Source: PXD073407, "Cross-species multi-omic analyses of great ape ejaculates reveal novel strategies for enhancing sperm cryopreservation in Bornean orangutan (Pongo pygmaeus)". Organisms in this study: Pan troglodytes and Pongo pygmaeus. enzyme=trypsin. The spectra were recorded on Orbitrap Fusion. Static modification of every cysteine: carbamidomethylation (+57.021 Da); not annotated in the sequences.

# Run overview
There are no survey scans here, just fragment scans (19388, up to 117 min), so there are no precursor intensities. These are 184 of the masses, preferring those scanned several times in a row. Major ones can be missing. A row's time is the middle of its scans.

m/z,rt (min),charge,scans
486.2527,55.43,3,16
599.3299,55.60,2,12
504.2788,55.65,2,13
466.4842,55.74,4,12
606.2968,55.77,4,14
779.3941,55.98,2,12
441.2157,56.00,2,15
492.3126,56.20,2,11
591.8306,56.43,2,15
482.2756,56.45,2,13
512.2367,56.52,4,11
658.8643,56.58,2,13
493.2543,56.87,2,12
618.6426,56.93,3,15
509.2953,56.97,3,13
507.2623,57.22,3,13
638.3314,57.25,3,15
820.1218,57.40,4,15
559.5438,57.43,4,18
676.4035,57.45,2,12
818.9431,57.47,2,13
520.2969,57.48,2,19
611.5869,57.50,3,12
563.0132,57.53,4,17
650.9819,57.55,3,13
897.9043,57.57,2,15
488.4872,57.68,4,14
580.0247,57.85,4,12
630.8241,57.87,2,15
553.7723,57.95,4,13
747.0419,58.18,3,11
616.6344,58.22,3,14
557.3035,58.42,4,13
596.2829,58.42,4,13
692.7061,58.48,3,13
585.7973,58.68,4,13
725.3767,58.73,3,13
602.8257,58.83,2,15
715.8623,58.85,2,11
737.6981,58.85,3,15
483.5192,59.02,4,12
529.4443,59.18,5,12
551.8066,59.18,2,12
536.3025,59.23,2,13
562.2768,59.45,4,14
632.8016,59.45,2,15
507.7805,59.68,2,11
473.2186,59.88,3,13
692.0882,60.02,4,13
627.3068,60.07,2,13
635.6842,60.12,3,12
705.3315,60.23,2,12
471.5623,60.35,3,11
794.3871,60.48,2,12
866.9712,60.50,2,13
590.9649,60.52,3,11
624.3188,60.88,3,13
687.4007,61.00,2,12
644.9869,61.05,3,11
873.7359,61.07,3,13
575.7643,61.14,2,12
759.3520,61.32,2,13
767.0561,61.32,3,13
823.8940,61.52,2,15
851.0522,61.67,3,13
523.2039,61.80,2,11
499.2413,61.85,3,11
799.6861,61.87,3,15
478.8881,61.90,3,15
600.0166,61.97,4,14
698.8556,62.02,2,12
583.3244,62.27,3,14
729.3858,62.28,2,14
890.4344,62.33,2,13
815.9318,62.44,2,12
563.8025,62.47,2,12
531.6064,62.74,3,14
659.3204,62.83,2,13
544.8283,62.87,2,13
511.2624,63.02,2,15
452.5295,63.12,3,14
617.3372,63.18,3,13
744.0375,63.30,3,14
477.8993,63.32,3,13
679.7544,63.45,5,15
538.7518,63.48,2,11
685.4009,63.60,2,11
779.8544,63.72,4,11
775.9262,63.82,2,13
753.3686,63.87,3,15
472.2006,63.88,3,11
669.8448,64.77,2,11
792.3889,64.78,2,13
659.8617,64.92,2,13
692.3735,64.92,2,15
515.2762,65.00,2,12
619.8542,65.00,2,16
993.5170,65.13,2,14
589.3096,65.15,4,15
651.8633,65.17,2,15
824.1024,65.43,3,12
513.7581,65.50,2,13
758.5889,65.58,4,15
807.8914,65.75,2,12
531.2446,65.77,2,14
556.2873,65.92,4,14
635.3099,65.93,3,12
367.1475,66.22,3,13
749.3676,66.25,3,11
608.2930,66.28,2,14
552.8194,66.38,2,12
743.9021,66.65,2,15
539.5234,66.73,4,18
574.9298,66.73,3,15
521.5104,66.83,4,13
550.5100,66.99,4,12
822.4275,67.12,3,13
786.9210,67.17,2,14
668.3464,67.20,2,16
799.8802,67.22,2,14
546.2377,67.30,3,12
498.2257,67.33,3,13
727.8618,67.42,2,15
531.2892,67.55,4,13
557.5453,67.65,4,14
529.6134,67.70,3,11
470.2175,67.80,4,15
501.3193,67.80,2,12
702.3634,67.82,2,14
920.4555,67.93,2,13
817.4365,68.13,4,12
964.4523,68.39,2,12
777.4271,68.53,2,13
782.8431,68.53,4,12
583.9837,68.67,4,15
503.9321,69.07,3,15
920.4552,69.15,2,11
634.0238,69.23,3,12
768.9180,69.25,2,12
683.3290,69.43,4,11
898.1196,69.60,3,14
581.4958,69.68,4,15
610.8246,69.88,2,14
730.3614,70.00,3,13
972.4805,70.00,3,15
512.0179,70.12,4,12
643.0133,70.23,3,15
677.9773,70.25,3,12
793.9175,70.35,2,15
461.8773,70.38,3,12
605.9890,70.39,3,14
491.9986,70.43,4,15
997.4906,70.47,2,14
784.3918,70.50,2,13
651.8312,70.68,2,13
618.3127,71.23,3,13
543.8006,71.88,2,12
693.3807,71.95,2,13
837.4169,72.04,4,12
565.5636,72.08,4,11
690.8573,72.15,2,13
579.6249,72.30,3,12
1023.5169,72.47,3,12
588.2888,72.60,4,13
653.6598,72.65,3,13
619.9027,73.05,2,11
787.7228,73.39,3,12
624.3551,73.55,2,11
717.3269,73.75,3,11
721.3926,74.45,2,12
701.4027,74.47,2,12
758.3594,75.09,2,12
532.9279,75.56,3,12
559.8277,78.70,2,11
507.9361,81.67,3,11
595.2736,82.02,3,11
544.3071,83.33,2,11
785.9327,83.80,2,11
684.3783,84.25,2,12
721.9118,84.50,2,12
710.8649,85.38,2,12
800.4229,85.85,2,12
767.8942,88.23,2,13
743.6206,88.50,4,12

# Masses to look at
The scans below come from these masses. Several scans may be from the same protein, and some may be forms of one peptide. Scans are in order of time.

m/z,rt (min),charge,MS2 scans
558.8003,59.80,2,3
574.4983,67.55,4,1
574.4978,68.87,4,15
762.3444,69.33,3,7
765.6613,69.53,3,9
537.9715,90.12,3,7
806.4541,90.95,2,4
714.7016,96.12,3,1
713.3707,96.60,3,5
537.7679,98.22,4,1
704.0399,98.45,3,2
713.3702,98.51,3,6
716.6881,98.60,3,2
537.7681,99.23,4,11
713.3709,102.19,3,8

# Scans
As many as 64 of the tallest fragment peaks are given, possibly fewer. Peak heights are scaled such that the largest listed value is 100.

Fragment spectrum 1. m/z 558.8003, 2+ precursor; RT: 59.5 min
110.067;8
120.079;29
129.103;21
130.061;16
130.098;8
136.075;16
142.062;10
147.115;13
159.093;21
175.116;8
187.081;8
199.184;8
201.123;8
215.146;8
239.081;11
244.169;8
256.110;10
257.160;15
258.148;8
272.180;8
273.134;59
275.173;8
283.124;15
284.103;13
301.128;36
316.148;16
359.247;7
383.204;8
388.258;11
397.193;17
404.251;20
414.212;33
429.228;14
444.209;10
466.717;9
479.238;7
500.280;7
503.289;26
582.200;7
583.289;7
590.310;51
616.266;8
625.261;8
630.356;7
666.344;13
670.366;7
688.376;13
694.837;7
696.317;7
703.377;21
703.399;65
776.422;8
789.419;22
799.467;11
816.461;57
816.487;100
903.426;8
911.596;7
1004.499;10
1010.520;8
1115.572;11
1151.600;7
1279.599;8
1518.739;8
Candidates, best first:
1) NWLLSDLQK, 99%
Source protein: AKAP4 isoform 1 (CK820_G0047716, A0A2J8JH75)
Interpreted peaks: y7 at 816.487, y6 at 703.399, a2 at 273.134, y5 at 590.310, b2 at 301.128, b3 at 414.212, y4 at 503.289, y1-H2O at 129.103, immonium W at 159.093, b3-NH3 at 397.193, y2-H2O at 257.160, b2-H2O at 283.124, y1 at 147.115, b2-NH3 at 284.103, y3 at 388.258, y7-NH3 at 799.467, int SDLQ at 444.209, y2 at 275.173, int LS at 201.123, y2-NH3 at 258.148

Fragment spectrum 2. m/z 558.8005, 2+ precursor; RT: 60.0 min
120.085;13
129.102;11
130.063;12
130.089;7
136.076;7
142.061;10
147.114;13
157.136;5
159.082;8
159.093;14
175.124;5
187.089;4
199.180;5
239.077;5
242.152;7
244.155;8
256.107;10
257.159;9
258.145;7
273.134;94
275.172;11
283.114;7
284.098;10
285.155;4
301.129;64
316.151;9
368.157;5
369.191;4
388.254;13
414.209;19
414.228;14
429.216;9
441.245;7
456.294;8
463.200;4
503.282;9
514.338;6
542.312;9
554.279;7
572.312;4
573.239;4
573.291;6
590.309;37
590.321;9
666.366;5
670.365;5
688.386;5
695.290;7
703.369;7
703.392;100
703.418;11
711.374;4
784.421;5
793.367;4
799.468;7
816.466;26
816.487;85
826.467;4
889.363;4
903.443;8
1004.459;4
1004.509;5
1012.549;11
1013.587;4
The same precursor as scan 1. Shared peaks include that scan's b3, y1, y2, y3, y4, y5, y6 and y7.
Candidates, best first:
1) NWLLSDLQK, 99%
Source protein: AKAP4 isoform 1 (CK820_G0047716, A0A2J8JH75)
Interpreted peaks: y6 at 703.392, a2 at 273.134, y7 at 816.487, b2 at 301.129, y5 at 590.309, b3 at 414.209, immonium W at 159.093, y3 at 388.254, y1 at 147.114, y1-H2O at 129.102, y2 at 275.172, b2-NH3 at 284.098, int LSD at 316.151, y2-H2O at 257.159, y4 at 503.282, y2-NH3 at 258.145, b2-H2O at 283.114, y7-NH3 at 799.468, y5-NH3 at 573.291, y5-H2O at 572.312

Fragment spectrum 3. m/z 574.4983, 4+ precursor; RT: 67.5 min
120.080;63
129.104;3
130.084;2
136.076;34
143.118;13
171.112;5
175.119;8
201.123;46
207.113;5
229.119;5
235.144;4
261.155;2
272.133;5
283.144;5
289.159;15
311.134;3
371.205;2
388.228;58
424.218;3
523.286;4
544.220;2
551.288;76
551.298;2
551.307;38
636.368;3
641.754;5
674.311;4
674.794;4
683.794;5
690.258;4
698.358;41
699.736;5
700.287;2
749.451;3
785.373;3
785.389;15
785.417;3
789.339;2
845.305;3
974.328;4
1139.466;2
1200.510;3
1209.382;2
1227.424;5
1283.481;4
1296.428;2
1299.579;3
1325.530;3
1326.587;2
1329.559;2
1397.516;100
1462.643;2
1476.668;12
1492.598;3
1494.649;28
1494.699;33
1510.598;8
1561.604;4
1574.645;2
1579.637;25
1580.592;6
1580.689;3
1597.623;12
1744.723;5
Candidates, best first:
1) AVISPDGECSIDDLSFYVNR with a calcium ion in place of two protons (+37.947 Da) (unlocalised), 40%
Source protein: AKAP4 isoform 1 (CK820_G0047716, A0A2J8JH75), if the peptide is right
Interpreted peaks: b13 at 1397.516, immonium F at 120.080, y3 at 388.228, int IS at 201.123, y5 at 698.358, immonium Y at 136.076, b15-H2O at 1579.637, y2 at 289.159, y6 at 785.389, a2 at 143.118, b15 at 1597.623, b14 at 1510.598, y1 at 175.119, int ID at 229.119, y2-NH3 at 272.133, b2 at 171.112, b14-H2O at 1492.598, y3-NH3 at 371.205, y4 at 551.298

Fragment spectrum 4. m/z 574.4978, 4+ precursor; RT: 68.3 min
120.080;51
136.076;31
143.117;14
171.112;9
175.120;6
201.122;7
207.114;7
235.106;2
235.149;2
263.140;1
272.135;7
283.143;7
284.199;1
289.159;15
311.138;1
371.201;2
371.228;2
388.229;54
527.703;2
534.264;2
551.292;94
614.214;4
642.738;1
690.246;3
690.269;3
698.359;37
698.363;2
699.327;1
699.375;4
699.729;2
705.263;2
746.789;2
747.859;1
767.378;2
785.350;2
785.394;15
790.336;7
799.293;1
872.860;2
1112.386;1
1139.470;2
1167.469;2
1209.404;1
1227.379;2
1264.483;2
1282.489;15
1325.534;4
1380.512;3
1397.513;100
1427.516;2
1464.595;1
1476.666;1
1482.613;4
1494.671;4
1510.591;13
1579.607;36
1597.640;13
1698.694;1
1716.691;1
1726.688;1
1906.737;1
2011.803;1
Candidates, best first:
1) AVISPDGECSIDDLSFYVNR, carrying a calcium ion in place of two protons (+37.947 Da) at an undetermined site, 90%
Source protein: AKAP4 isoform 1 (CK820_G0047716, A0A2J8JH75)
Interpreted peaks: b13 at 1397.513, y4 at 551.292, y3 at 388.229, immonium F at 120.080, b15-H2O at 1579.607, immonium Y at 136.076, y6 at 785.394, y2 at 289.159, b12 at 1282.489, a2 at 143.117, b15 at 1597.640, b14 at 1510.591, b2 at 171.112, int SF-CO at 207.114, int IS at 201.122, int FY-CO at 283.143, y2-NH3 at 272.135, y1 at 175.120, a14 at 1482.613, b4 at 371.228, a11 at 1139.470, y3-NH3 at 371.201, b12-H2O at 1264.483, b11 at 1167.469, y5 at 698.363, y6-H2O at 767.378, int SF at 235.106, y4-NH3 at 534.264, y17 at 2011.803, int FY at 311.138, b16-H2O at 1726.688, y16-H2O at 1906.737, b3 at 284.199, int YV at 263.140

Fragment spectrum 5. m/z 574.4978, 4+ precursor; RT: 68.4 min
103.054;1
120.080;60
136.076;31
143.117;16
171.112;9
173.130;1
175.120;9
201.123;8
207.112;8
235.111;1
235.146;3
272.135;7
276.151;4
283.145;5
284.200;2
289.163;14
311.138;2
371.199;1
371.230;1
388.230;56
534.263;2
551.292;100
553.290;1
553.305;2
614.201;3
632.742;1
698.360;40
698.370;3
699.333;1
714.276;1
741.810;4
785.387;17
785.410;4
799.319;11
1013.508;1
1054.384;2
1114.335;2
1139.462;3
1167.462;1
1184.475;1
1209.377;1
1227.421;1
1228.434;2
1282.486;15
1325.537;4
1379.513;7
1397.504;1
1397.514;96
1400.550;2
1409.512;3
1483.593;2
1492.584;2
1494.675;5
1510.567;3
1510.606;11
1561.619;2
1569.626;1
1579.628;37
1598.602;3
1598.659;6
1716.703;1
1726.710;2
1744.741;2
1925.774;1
Same precursor as scan 4 and at about the same time. A modification may sit on another residue here, which would move the fragments between the two sites. Shared peaks include that scan's b13, b14, y1, y2, y3, y4, y5 and y6.
Candidates, best first:
1) AVISPDGECSIDDLSFYVNR + a calcium ion in place of two protons (+37.947 Da) (site open), 90%
Source protein: AKAP4 isoform 1 (CK820_G0047716, A0A2J8JH75)
Interpreted peaks: y4 at 551.292, b13 at 1397.514, immonium F at 120.080, y3 at 388.230, y5 at 698.360, b15-H2O at 1579.628, immonium Y at 136.076, y6 at 785.387, a2 at 143.117, b12 at 1282.486, y2 at 289.163, b14 at 1510.606, y1 at 175.120, b2 at 171.112, int IS at 201.123, b13-H2O at 1379.513, y2-NH3 at 272.135, int FY-CO at 283.145, y4^2+ at 276.151, y4-NH3 at 534.263, int FY at 311.138, b16-H2O at 1726.710, b14-H2O at 1492.584, b3 at 284.200, b10 at 1054.384, b11 at 1167.462, b4 at 371.230, int IS-CO at 173.130, y8 at 1013.508, y3-NH3 at 371.199

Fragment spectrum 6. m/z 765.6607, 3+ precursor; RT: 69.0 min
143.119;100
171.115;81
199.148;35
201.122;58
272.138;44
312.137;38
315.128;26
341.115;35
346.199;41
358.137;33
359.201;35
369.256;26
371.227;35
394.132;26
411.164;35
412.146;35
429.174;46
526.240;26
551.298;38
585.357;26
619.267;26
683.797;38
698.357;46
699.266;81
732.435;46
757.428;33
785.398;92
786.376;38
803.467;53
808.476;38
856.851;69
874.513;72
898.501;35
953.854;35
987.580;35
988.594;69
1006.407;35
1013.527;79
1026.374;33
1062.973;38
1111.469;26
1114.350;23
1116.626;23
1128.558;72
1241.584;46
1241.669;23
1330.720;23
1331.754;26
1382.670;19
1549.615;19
Candidates, best first:
1) AVISPDGECSIDDLSFYVNR with a calcium ion in place of two protons (+37.947 Da); the site is not settled, 40%
Source protein: AKAP4 isoform 1 (CK820_G0047716, A0A2J8JH75), if the peptide is right
Interpreted peaks: a2 at 143.119, y6 at 785.398, b2 at 171.115, y14^2+ at 856.851, y5 at 698.357, y2-NH3 at 272.138, y4 at 551.298, y11^2+ at 683.797, b4 at 371.227, y17^2+ at 1006.407

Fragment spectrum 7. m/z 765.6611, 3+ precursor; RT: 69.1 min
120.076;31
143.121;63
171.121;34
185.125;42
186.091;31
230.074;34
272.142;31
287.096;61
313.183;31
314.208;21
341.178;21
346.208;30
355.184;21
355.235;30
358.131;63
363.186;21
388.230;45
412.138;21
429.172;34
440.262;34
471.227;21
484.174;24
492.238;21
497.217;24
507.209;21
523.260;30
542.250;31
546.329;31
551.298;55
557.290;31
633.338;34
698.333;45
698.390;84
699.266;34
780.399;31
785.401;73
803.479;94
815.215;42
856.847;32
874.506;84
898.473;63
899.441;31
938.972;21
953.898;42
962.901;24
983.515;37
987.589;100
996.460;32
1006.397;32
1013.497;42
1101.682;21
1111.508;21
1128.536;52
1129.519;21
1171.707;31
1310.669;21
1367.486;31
Candidates, best first:
1) AVISPDGECSIDDLSFYVNR and a calcium ion in place of two protons (+37.947 Da), position not fixed by the fragments, 40%
Source protein: AKAP4 isoform 1 (CK820_G0047716, A0A2J8JH75), if the peptide is right
Interpreted peaks: y6 at 785.401, y7 at 898.473, y4 at 551.298, y9 at 1128.536, y3 at 388.230, y16-H2O^2+ at 953.898, y8 at 1013.497, y14^2+ at 856.847, y8-NH3 at 996.460, y17^2+ at 1006.397, y16^2+ at 962.901, y9-NH3 at 1111.508, y5-NH3^2+ at 341.178

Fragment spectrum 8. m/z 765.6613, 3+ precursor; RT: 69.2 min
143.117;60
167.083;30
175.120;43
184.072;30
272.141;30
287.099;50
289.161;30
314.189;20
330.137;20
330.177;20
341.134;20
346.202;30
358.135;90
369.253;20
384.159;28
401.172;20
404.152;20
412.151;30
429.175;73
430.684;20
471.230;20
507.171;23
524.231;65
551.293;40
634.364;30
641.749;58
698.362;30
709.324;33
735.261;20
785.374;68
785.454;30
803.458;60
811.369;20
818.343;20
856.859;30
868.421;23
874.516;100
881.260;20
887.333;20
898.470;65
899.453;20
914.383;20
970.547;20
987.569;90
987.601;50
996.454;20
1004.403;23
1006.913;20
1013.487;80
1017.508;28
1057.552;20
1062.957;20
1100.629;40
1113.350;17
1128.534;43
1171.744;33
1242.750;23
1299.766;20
The same neutral mass as scan 4, at another charge. A modification may sit on another residue here, which would move the fragments between the two sites. Shared peaks include that scan's y1, y2, y4 and y5.
Candidates, best first:
1) AVISPDGECSIDDLSFYVNR with a potassium ion in place of a proton (+37.956 Da); the site is not settled, 90%
Source protein: AKAP4 isoform 1 (CK820_G0047716, A0A2J8JH75)
Interpreted peaks: y8 at 1013.487, y7 at 898.470, a2 at 143.117, y1 at 175.120, y9 at 1128.534, y4 at 551.293, y14^2+ at 856.859, y2-NH3 at 272.141, y2 at 289.161, y5 at 698.362, y15^2+ at 914.383, y18^2+ at 1062.957

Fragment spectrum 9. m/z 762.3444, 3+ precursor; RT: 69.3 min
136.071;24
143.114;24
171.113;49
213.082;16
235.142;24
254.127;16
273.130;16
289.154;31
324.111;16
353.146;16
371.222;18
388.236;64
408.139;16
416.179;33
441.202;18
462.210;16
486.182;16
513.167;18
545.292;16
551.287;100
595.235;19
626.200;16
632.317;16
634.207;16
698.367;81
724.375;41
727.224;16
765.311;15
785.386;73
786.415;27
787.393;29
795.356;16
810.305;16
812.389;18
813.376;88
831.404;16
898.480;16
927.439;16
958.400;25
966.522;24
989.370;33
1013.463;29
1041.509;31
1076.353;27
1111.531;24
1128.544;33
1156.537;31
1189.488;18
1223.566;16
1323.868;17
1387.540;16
Candidates, best first:
1) AVISPDGECS[+27.9949]IDDLSFYVNR, 15%
2) AVIS[+27.9949]PDGECSIDDLSFYVNR, 15%
The peaks do not settle the modification site.
Source protein: AKAP4 isoform 1 (CK820_G0047716, A0A2J8JH75), if the peptide is right
Interpreted peaks (best match): y4 at 551.287, y5 at 698.367, y6 at 785.386, y3 at 388.236, b2 at 171.113, y9 at 1128.544, b4 at 371.222, y7 at 898.480

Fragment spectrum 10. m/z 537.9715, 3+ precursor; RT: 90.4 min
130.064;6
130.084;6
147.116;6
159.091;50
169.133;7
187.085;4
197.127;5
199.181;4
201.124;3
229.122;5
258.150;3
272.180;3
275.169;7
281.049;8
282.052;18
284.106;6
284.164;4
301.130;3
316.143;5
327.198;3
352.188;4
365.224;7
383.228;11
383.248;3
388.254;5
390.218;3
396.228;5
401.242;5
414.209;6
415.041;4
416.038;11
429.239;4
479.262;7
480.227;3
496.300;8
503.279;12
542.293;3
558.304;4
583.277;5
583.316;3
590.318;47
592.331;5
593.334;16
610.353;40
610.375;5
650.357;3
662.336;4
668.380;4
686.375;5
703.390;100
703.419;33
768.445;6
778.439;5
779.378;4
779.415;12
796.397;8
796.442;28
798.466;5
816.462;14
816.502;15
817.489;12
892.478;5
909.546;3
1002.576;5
Against scan 2, the neutral mass is about 495.31 Da heavier. Shared peaks include that scan's y1, y2, y3, y4, y5 and y6. Moved by the same mass: that scan's b2 to 796.442 (b7 here).
Candidates, best first:
1) PVSVLNWLLSDLQK, 99%
Source protein: AKAP4 isoform 1 (CK820_G0047716, A0A2J8JH75)
Interpreted peaks: y6 at 703.390, immonium W at 159.091, y5 at 590.318, b6 at 610.353, b7 at 796.442, b6-NH3 at 593.334, b7-NH3 at 779.415, y4 at 503.279, b4 at 383.228, a2 at 169.133, y2 at 275.169, b4-H2O at 365.224, y1-NH3 at 130.084, y1 at 147.116, b7-H2O at 778.439, y3 at 388.254, y6-NH3 at 686.375, b8-NH3 at 892.478, y7-H2O at 798.466, y8 at 1002.576, b2 at 197.127, b3 at 284.164, int LS at 201.124, y2-NH3 at 258.150, int NW at 301.130

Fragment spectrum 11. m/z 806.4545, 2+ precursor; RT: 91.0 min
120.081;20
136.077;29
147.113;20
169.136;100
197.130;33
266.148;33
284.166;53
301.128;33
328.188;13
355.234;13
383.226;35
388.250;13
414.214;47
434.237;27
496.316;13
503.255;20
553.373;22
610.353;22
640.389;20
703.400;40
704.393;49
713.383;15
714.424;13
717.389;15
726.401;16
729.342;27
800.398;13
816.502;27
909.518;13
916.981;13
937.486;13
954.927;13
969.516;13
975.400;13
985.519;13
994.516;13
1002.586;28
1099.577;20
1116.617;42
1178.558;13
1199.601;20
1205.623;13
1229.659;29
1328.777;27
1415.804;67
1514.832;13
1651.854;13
The same neutral mass as scan 10, in a different charge state. The peaks in common include that scan's b2, b4, b6, y1, y3 and y6.
Candidates, best first:
1) PVSVLNWLLSDLQK, 99%
Source protein: AKAP4 isoform 1 (CK820_G0047716, A0A2J8JH75)
Interpreted peaks: a2 at 169.136, y12 at 1415.804, int LNW at 414.214, y9 at 1116.617, y6 at 703.400, b4 at 383.226, b3-H2O at 266.148, b2 at 197.130, int NW at 301.128, y11 at 1328.777, b6 at 610.353, y1 at 147.113, y9-NH3 at 1099.577, b8 at 909.518, a4 at 355.234, y3 at 388.250, b5 at 496.316, y8-NH3 at 985.519, y13 at 1514.832

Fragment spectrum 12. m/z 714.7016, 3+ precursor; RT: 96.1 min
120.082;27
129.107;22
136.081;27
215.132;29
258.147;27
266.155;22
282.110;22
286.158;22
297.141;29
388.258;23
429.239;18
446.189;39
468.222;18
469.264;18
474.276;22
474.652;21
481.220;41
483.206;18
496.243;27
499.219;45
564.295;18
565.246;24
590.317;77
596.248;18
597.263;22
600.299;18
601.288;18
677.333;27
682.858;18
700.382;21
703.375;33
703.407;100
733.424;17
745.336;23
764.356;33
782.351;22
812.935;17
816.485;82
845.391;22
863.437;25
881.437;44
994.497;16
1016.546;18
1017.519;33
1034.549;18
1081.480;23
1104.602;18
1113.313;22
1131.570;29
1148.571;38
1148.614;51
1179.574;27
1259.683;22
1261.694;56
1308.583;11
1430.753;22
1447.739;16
Candidates, best first:
1) QAPSDPVSVLNW[+31.9898]LLSDLQK, 40%
Source protein: AKAP4 isoform 1 (CK820_G0047716, A0A2J8JH75), if the peptide is right
Interpreted peaks: y6 at 703.407, y7 at 816.485, y5 at 590.317, y10 at 1261.694, y9 at 1148.614, b5 at 499.219, b9 at 881.437, b8-H2O at 764.356, y8-NH3 at 1017.519, y9-NH3 at 1131.570, y2-NH3 at 258.147, int PSDPV at 496.243, b7-H2O at 677.333, b9-H2O at 863.437, y3 at 388.258, y12-NH3 at 1430.753, int LLSD at 429.239, y8-H2O at 1016.546, y8 at 1034.549

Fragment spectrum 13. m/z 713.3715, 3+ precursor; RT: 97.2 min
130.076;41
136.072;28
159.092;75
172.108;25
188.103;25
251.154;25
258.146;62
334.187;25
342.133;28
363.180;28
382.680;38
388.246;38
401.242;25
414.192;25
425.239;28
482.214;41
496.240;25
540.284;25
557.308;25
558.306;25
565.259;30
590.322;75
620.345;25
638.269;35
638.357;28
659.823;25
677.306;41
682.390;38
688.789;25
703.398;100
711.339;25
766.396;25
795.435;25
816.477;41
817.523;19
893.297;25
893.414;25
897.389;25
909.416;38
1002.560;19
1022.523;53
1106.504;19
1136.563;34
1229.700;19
Candidates, best first:
1) QAPSDPVS[+27.9949]VLNWLLSDLQK, 15%
2) QAPS[+27.9949]DPVSVLNWLLSDLQK, 15%
3) [+27.9949]-QAPSDPVSVLNWLLSDLQK, 10%
The peaks do not settle the modification site.
Source protein: AKAP4 isoform 1 (CK820_G0047716, A0A2J8JH75), if the peptide is right
Interpreted peaks (best match): y6 at 703.398, y5 at 590.322, immonium W at 159.092, y2-NH3 at 258.146, b10 at 1022.523, y7 at 816.477, b9 at 909.416, b11 at 1136.563, a2 at 172.108, int PSDPV at 496.240, y8 at 1002.560, y10 at 1229.700

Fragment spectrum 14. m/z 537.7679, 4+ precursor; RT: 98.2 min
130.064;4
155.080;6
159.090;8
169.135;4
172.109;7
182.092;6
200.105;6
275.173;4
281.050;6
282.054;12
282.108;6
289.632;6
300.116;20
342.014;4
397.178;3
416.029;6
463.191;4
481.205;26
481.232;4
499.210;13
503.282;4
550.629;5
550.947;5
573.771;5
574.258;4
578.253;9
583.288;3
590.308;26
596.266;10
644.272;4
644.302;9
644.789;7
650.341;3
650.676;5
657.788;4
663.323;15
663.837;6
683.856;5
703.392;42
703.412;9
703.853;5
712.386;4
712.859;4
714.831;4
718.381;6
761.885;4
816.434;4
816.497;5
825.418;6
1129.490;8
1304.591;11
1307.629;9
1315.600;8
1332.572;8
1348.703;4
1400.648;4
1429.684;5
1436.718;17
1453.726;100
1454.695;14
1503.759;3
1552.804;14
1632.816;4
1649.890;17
Candidates, best first: unidentified

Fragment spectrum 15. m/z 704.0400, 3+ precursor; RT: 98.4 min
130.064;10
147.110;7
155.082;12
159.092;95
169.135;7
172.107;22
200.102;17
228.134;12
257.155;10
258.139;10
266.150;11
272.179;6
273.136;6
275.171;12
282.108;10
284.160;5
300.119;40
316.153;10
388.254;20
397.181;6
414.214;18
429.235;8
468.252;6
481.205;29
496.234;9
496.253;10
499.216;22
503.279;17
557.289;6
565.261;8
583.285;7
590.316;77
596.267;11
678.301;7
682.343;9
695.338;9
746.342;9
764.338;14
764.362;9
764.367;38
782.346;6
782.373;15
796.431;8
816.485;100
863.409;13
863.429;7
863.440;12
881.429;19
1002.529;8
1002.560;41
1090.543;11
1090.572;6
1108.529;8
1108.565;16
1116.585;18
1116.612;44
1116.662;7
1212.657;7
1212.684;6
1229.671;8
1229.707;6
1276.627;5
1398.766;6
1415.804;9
Compared with scan 11, the neutral mass is about 498.20 Da heavier. Shared peaks include that scan's y1, y3, y9 and y12. Moved by the same mass: scan 11's b2 to 695.338 (b7 here), b4 to 881.429 (b9 here), b6 to 1108.565 (b11 here).
Candidates, best first:
1) QAPSDPVSVLNWLLSDLQK, 99%
Source protein: AKAP4 isoform 1 (CK820_G0047716, A0A2J8JH75)
Interpreted peaks: y7 at 816.485, immonium W at 159.092, y5 at 590.316, y9 at 1116.612, y8 at 1002.560, int PSD at 300.119, b5-H2O at 481.205, a2 at 172.107, b5 at 499.216, y3 at 388.254, b9 at 881.429, int LNW at 414.214, b2 at 200.102, y4 at 503.279, b11 at 1108.565, b8 at 782.373, int LN at 228.134, y2 at 275.171, int PVS-H2O at 266.150, b6 at 596.267, b11-H2O at 1090.543, int LSD at 316.153, int PSD-H2O at 282.108, y12 at 1415.804, b8-H2O at 764.362, b7 at 695.338, int LLSD at 429.235, y1 at 147.110, y10-NH3 at 1212.657, b9-H2O at 863.429, b7-NH3 at 678.301, y10 at 1229.707, y12-NH3 at 1398.766, b12-H2O at 1276.627, int PVS at 284.160

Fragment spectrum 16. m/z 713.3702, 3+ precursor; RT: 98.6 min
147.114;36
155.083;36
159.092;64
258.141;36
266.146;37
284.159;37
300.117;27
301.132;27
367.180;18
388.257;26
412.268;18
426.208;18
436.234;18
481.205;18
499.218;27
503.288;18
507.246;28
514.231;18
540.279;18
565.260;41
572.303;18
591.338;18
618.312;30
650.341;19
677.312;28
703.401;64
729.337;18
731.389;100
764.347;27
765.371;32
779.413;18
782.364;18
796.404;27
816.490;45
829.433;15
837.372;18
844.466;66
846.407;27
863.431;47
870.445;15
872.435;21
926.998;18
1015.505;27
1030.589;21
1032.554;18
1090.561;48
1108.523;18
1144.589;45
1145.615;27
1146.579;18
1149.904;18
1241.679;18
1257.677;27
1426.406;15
Compared with scan 15, the neutral mass is about 27.99 Da heavier. Shared peaks include scan 15's b5, b8, y1, y3 and y4. Shifted by that mass: scan 15's y5 to 618.312, y7 to 844.466, y9 to 1144.589, y10 to 1257.677.
Candidates, best first:
1) QAPSDPVSVLNWLLS[+27.9949]DLQK, 90%
Source protein: AKAP4 isoform 1 (CK820_G0047716, A0A2J8JH75)
Interpreted peaks: y6 at 731.389, y7 at 844.466, immonium W at 159.092, b11-H2O at 1090.561, b9-H2O at 863.431, y9 at 1144.589, int PVS at 284.159, y1 at 147.114, y2-NH3 at 258.141, y5 at 618.312, b7-H2O at 677.312, int PSD at 300.117, int NW at 301.132, b5 at 499.218, b8-H2O at 764.347, y10 at 1257.677, y3 at 388.257, b5-H2O at 481.205, y4 at 503.288, b8 at 782.364

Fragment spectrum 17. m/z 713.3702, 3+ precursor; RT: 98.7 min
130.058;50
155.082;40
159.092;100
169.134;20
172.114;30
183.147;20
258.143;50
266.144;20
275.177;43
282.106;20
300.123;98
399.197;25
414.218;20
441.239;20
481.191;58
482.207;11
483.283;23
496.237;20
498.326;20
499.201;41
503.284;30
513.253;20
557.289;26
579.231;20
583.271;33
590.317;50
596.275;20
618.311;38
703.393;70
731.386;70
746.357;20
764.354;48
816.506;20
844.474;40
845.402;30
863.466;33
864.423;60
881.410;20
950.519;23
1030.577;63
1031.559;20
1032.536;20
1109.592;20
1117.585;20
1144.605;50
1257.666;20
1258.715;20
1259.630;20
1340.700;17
The same precursor as scan 16 and at about the same time. Recurring here: that scan's y4, y5, y6, y7, y9 and y10.
Candidates, best first:
1) QAPSDPVSVLNWLLS[+27.9949]DLQK, 85%
Source protein: AKAP4 isoform 1 (CK820_G0047716, A0A2J8JH75)
Interpreted peaks: immonium W at 159.092, y6 at 731.386, y8 at 1030.577, b9-NH3 at 864.423, y9 at 1144.605, y2-NH3 at 258.143, b8-H2O at 764.354, y2 at 275.177, y7 at 844.474, y5 at 618.311, int PSDPVS at 583.271, y4 at 503.284, b6 at 596.275, y10 at 1257.666, int LNW at 414.218, b6-NH3 at 579.231

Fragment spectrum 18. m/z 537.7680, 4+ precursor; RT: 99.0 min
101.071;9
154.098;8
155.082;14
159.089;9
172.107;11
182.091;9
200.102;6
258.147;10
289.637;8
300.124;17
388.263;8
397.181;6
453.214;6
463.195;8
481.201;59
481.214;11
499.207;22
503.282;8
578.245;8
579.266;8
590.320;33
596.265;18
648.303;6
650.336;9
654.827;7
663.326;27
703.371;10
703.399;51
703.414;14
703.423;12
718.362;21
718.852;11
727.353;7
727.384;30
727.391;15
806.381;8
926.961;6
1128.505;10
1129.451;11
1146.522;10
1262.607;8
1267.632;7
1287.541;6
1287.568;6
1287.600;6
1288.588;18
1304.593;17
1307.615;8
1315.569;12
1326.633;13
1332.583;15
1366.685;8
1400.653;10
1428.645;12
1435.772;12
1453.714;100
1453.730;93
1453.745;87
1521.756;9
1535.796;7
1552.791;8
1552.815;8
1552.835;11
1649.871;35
Candidates, best first: none found

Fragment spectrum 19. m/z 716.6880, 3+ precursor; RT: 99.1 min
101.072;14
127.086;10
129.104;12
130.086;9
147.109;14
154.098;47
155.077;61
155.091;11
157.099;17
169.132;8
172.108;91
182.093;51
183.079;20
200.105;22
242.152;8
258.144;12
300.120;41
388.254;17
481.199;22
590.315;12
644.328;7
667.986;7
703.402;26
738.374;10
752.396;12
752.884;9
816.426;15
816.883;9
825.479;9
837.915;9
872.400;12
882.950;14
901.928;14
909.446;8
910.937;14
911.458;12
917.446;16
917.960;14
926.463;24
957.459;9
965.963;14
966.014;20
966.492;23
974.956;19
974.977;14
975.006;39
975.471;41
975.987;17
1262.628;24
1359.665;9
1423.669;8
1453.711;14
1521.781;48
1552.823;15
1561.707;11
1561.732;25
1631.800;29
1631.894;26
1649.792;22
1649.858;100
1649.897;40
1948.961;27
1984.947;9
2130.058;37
Candidates, best first: unassigned

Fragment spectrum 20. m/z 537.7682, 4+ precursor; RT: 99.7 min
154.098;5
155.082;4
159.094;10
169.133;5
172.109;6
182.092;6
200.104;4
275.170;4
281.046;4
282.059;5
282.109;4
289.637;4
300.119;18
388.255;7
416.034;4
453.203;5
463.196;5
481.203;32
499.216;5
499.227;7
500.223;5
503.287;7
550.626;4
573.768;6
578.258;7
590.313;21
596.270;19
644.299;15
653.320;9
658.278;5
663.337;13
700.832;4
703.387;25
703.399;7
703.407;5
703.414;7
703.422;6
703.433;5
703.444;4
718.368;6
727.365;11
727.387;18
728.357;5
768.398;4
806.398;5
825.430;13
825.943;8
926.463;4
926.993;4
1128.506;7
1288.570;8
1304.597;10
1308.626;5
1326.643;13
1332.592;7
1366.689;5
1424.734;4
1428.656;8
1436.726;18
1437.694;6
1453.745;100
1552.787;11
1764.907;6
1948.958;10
Candidates, best first: none found

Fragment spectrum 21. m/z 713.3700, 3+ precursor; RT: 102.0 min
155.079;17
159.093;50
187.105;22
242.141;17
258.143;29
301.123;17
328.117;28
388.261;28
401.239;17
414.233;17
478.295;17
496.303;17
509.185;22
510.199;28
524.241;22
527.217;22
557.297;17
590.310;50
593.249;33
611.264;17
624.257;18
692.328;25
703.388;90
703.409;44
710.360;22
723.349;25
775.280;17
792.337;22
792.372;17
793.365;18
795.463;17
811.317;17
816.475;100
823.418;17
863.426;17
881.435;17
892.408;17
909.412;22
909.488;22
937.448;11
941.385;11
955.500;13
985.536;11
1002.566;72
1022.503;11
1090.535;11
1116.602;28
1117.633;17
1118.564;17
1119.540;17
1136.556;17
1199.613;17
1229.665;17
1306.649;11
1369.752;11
Candidates, best first:
1) QAPS[+27.9949]DPVSVLNWLLSDLQK, 40%
2) [+27.9949]-QAPSDPVSVLNWLLSDLQK, 35%
3) QAPSDPVS[+27.9949]VLNWLLSDLQK, 10%
The peaks do not settle the modification site.
Source protein: AKAP4 isoform 1 (CK820_G0047716, A0A2J8JH75)
Interpreted peaks (best match): y7 at 816.475, y6 at 703.388, y8 at 1002.566, immonium W at 159.093, y5 at 590.310, y2-NH3 at 258.143, y3 at 388.261, y9 at 1116.602, b8-H2O at 792.337, int VS at 187.105, b5-H2O at 509.185, b5 at 527.217, b9 at 909.412, b6 at 624.257, int PS[+27.9949]DPVS at 611.264, y10 at 1229.665, int SVLN at 414.233, a9 at 881.435, b9-NH3 at 892.408, b11-H2O at 1118.564, b11-NH3 at 1119.540, b11 at 1136.556, y8-NH3 at 985.536, b10 at 1022.503

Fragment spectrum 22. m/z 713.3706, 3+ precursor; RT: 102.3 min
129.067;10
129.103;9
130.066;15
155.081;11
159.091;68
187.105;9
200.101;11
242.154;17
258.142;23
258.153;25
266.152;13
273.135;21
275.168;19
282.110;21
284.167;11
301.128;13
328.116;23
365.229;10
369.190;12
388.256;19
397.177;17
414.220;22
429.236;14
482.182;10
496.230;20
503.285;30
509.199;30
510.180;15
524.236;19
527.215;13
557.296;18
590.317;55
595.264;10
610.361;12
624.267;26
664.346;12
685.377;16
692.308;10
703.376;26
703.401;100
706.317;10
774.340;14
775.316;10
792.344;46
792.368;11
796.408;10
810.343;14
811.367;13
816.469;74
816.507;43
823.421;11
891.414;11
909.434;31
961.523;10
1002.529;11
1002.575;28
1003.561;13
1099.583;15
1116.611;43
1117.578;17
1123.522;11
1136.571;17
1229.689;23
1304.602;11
Compared with scan 15, the neutral mass is about 27.99 Da heavier. Recurring here: scan 15's y2, y3, y4, y5, y7, y8, y9 and y10. Shifted by that mass: scan 15's b5 to 527.215, b6 to 624.267, b9 to 909.434, b11 to 1136.571.
Candidates, best first:
1) QAPS[+27.9949]DPVSVLNWLLSDLQK, 80%
Source protein: AKAP4 isoform 1 (CK820_G0047716, A0A2J8JH75), if the peptide is right
Interpreted peaks: y6 at 703.401, y7 at 816.469, immonium W at 159.091, y5 at 590.317, b8-H2O at 792.344, y9 at 1116.611, b9 at 909.434, y4 at 503.285, b5-H2O at 509.199, y8 at 1002.575, b6 at 624.267, y2-NH3 at 258.142, int PS[+27.9949]D at 328.116, y10 at 1229.689, y2 at 275.168, y3 at 388.256, int PS[+27.9949]DPV at 524.236, b11 at 1136.571, y6-H2O at 685.377, b5-NH3 at 510.180, y9-NH3 at 1099.583, int LLSD at 429.236, b5 at 527.215, int PVSVLN at 610.361, b9-H2O at 891.414, b2 at 200.101, b7-NH3 at 706.317, y1-H2O at 129.103

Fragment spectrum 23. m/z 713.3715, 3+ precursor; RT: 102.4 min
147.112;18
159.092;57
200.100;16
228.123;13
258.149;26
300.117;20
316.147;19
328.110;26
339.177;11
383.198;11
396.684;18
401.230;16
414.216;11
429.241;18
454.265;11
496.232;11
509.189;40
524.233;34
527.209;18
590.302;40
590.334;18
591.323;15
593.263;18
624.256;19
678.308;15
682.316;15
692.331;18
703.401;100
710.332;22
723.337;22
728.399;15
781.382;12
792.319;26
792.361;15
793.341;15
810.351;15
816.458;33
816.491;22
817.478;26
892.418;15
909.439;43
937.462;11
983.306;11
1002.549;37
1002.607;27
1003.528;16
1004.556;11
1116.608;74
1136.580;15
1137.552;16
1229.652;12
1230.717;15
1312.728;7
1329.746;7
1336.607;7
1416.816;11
Relative to scan 15, this peptide measures about 27.99 Da heavier. The peaks in common include scan 15's b2, y1, y7, y8 and y9. Moved by the same mass: that scan's b5 to 527.209, b6 to 624.256, b7 to 723.337, b8 to 810.351, b9 to 909.439.
Candidates, best first:
1) QAPS[+27.9949]DPVSVLNWLLSDLQK, 60%
2) [+27.9949]-QAPSDPVSVLNWLLSDLQK, 15%
3) QAPSDPVS[+27.9949]VLNWLLSDLQK, 5%
The peaks do not settle the modification site.
Source protein: AKAP4 isoform 1 (CK820_G0047716, A0A2J8JH75)
Interpreted peaks (best match): y6 at 703.401, y9 at 1116.608, immonium W at 159.092, b9 at 909.439, b5-H2O at 509.189, y8 at 1002.549, int PS[+27.9949]DPV at 524.233, y2-NH3 at 258.149, b7 at 723.337, y7 at 816.491, b6 at 624.256, y1 at 147.112, b5 at 527.209, b2 at 200.100, b8-H2O at 792.361, b8-NH3 at 793.341, b8 at 810.351, b9-NH3 at 892.418, b11 at 1136.580, int LNW at 414.216

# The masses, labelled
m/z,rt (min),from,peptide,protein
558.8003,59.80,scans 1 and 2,NWLLSDLQK,AKAP4 isoform 1 (A0A2J8JH75)
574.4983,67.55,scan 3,"AVISPDGECSIDDLSFYVNR and a calcium ion in place of two protons (+37.947 Da), position not fixed by the fragments (only a guess)","AKAP4 isoform 1 (A0A2J8JH75), if the peptide is right"
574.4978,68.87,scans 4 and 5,AVISPDGECSIDDLSFYVNR with a calcium ion in place of two protons (+37.947 Da); the site is not settled,AKAP4 isoform 1 (A0A2J8JH75)
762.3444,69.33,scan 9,AVISPDGECS[+27.9949]IDDLSFYVNR (only a guess),"AKAP4 isoform 1 (A0A2J8JH75), if the peptide is right"
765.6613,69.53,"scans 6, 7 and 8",AVISPDGECSIDDLSFYVNR with a potassium ion in place of a proton (+37.956 Da); the site is not settled,AKAP4 isoform 1 (A0A2J8JH75)
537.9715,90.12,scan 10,PVSVLNWLLSDLQK,AKAP4 isoform 1 (A0A2J8JH75)
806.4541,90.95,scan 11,PVSVLNWLLSDLQK,AKAP4 isoform 1 (A0A2J8JH75)
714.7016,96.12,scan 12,QAPSDPVSVLNW[+31.9898]LLSDLQK (only a guess),"AKAP4 isoform 1 (A0A2J8JH75), if the peptide is right"
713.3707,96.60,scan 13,QAPSDPVS[+27.9949]VLNWLLSDLQK (only a guess),"AKAP4 isoform 1 (A0A2J8JH75), if the peptide is right"
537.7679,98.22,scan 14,no label,-
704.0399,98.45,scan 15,QAPSDPVSVLNWLLSDLQK,AKAP4 isoform 1 (A0A2J8JH75)
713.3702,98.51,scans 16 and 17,QAPSDPVSVLNWLLS[+27.9949]DLQK,AKAP4 isoform 1 (A0A2J8JH75)
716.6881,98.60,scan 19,no label,-
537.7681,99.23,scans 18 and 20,no label,-
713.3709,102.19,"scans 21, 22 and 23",QAPS[+27.9949]DPVSVLNWLLSDLQK (uncertain),"AKAP4 isoform 1 (A0A2J8JH75), if the peptide is right"

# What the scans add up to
- Scans 1, 2, 4, 5, 8, 10, 11, 15, 16, 17, 21 and 23: 4 peptides of AKAP4 isoform 1 (CK820_G0047716, A0A2J8JH75). These scans cover residues 102-120 and 204-223 of its 854 residues. Scans 3, 6, 7, 9, 12, 13 and 22 may belong here too.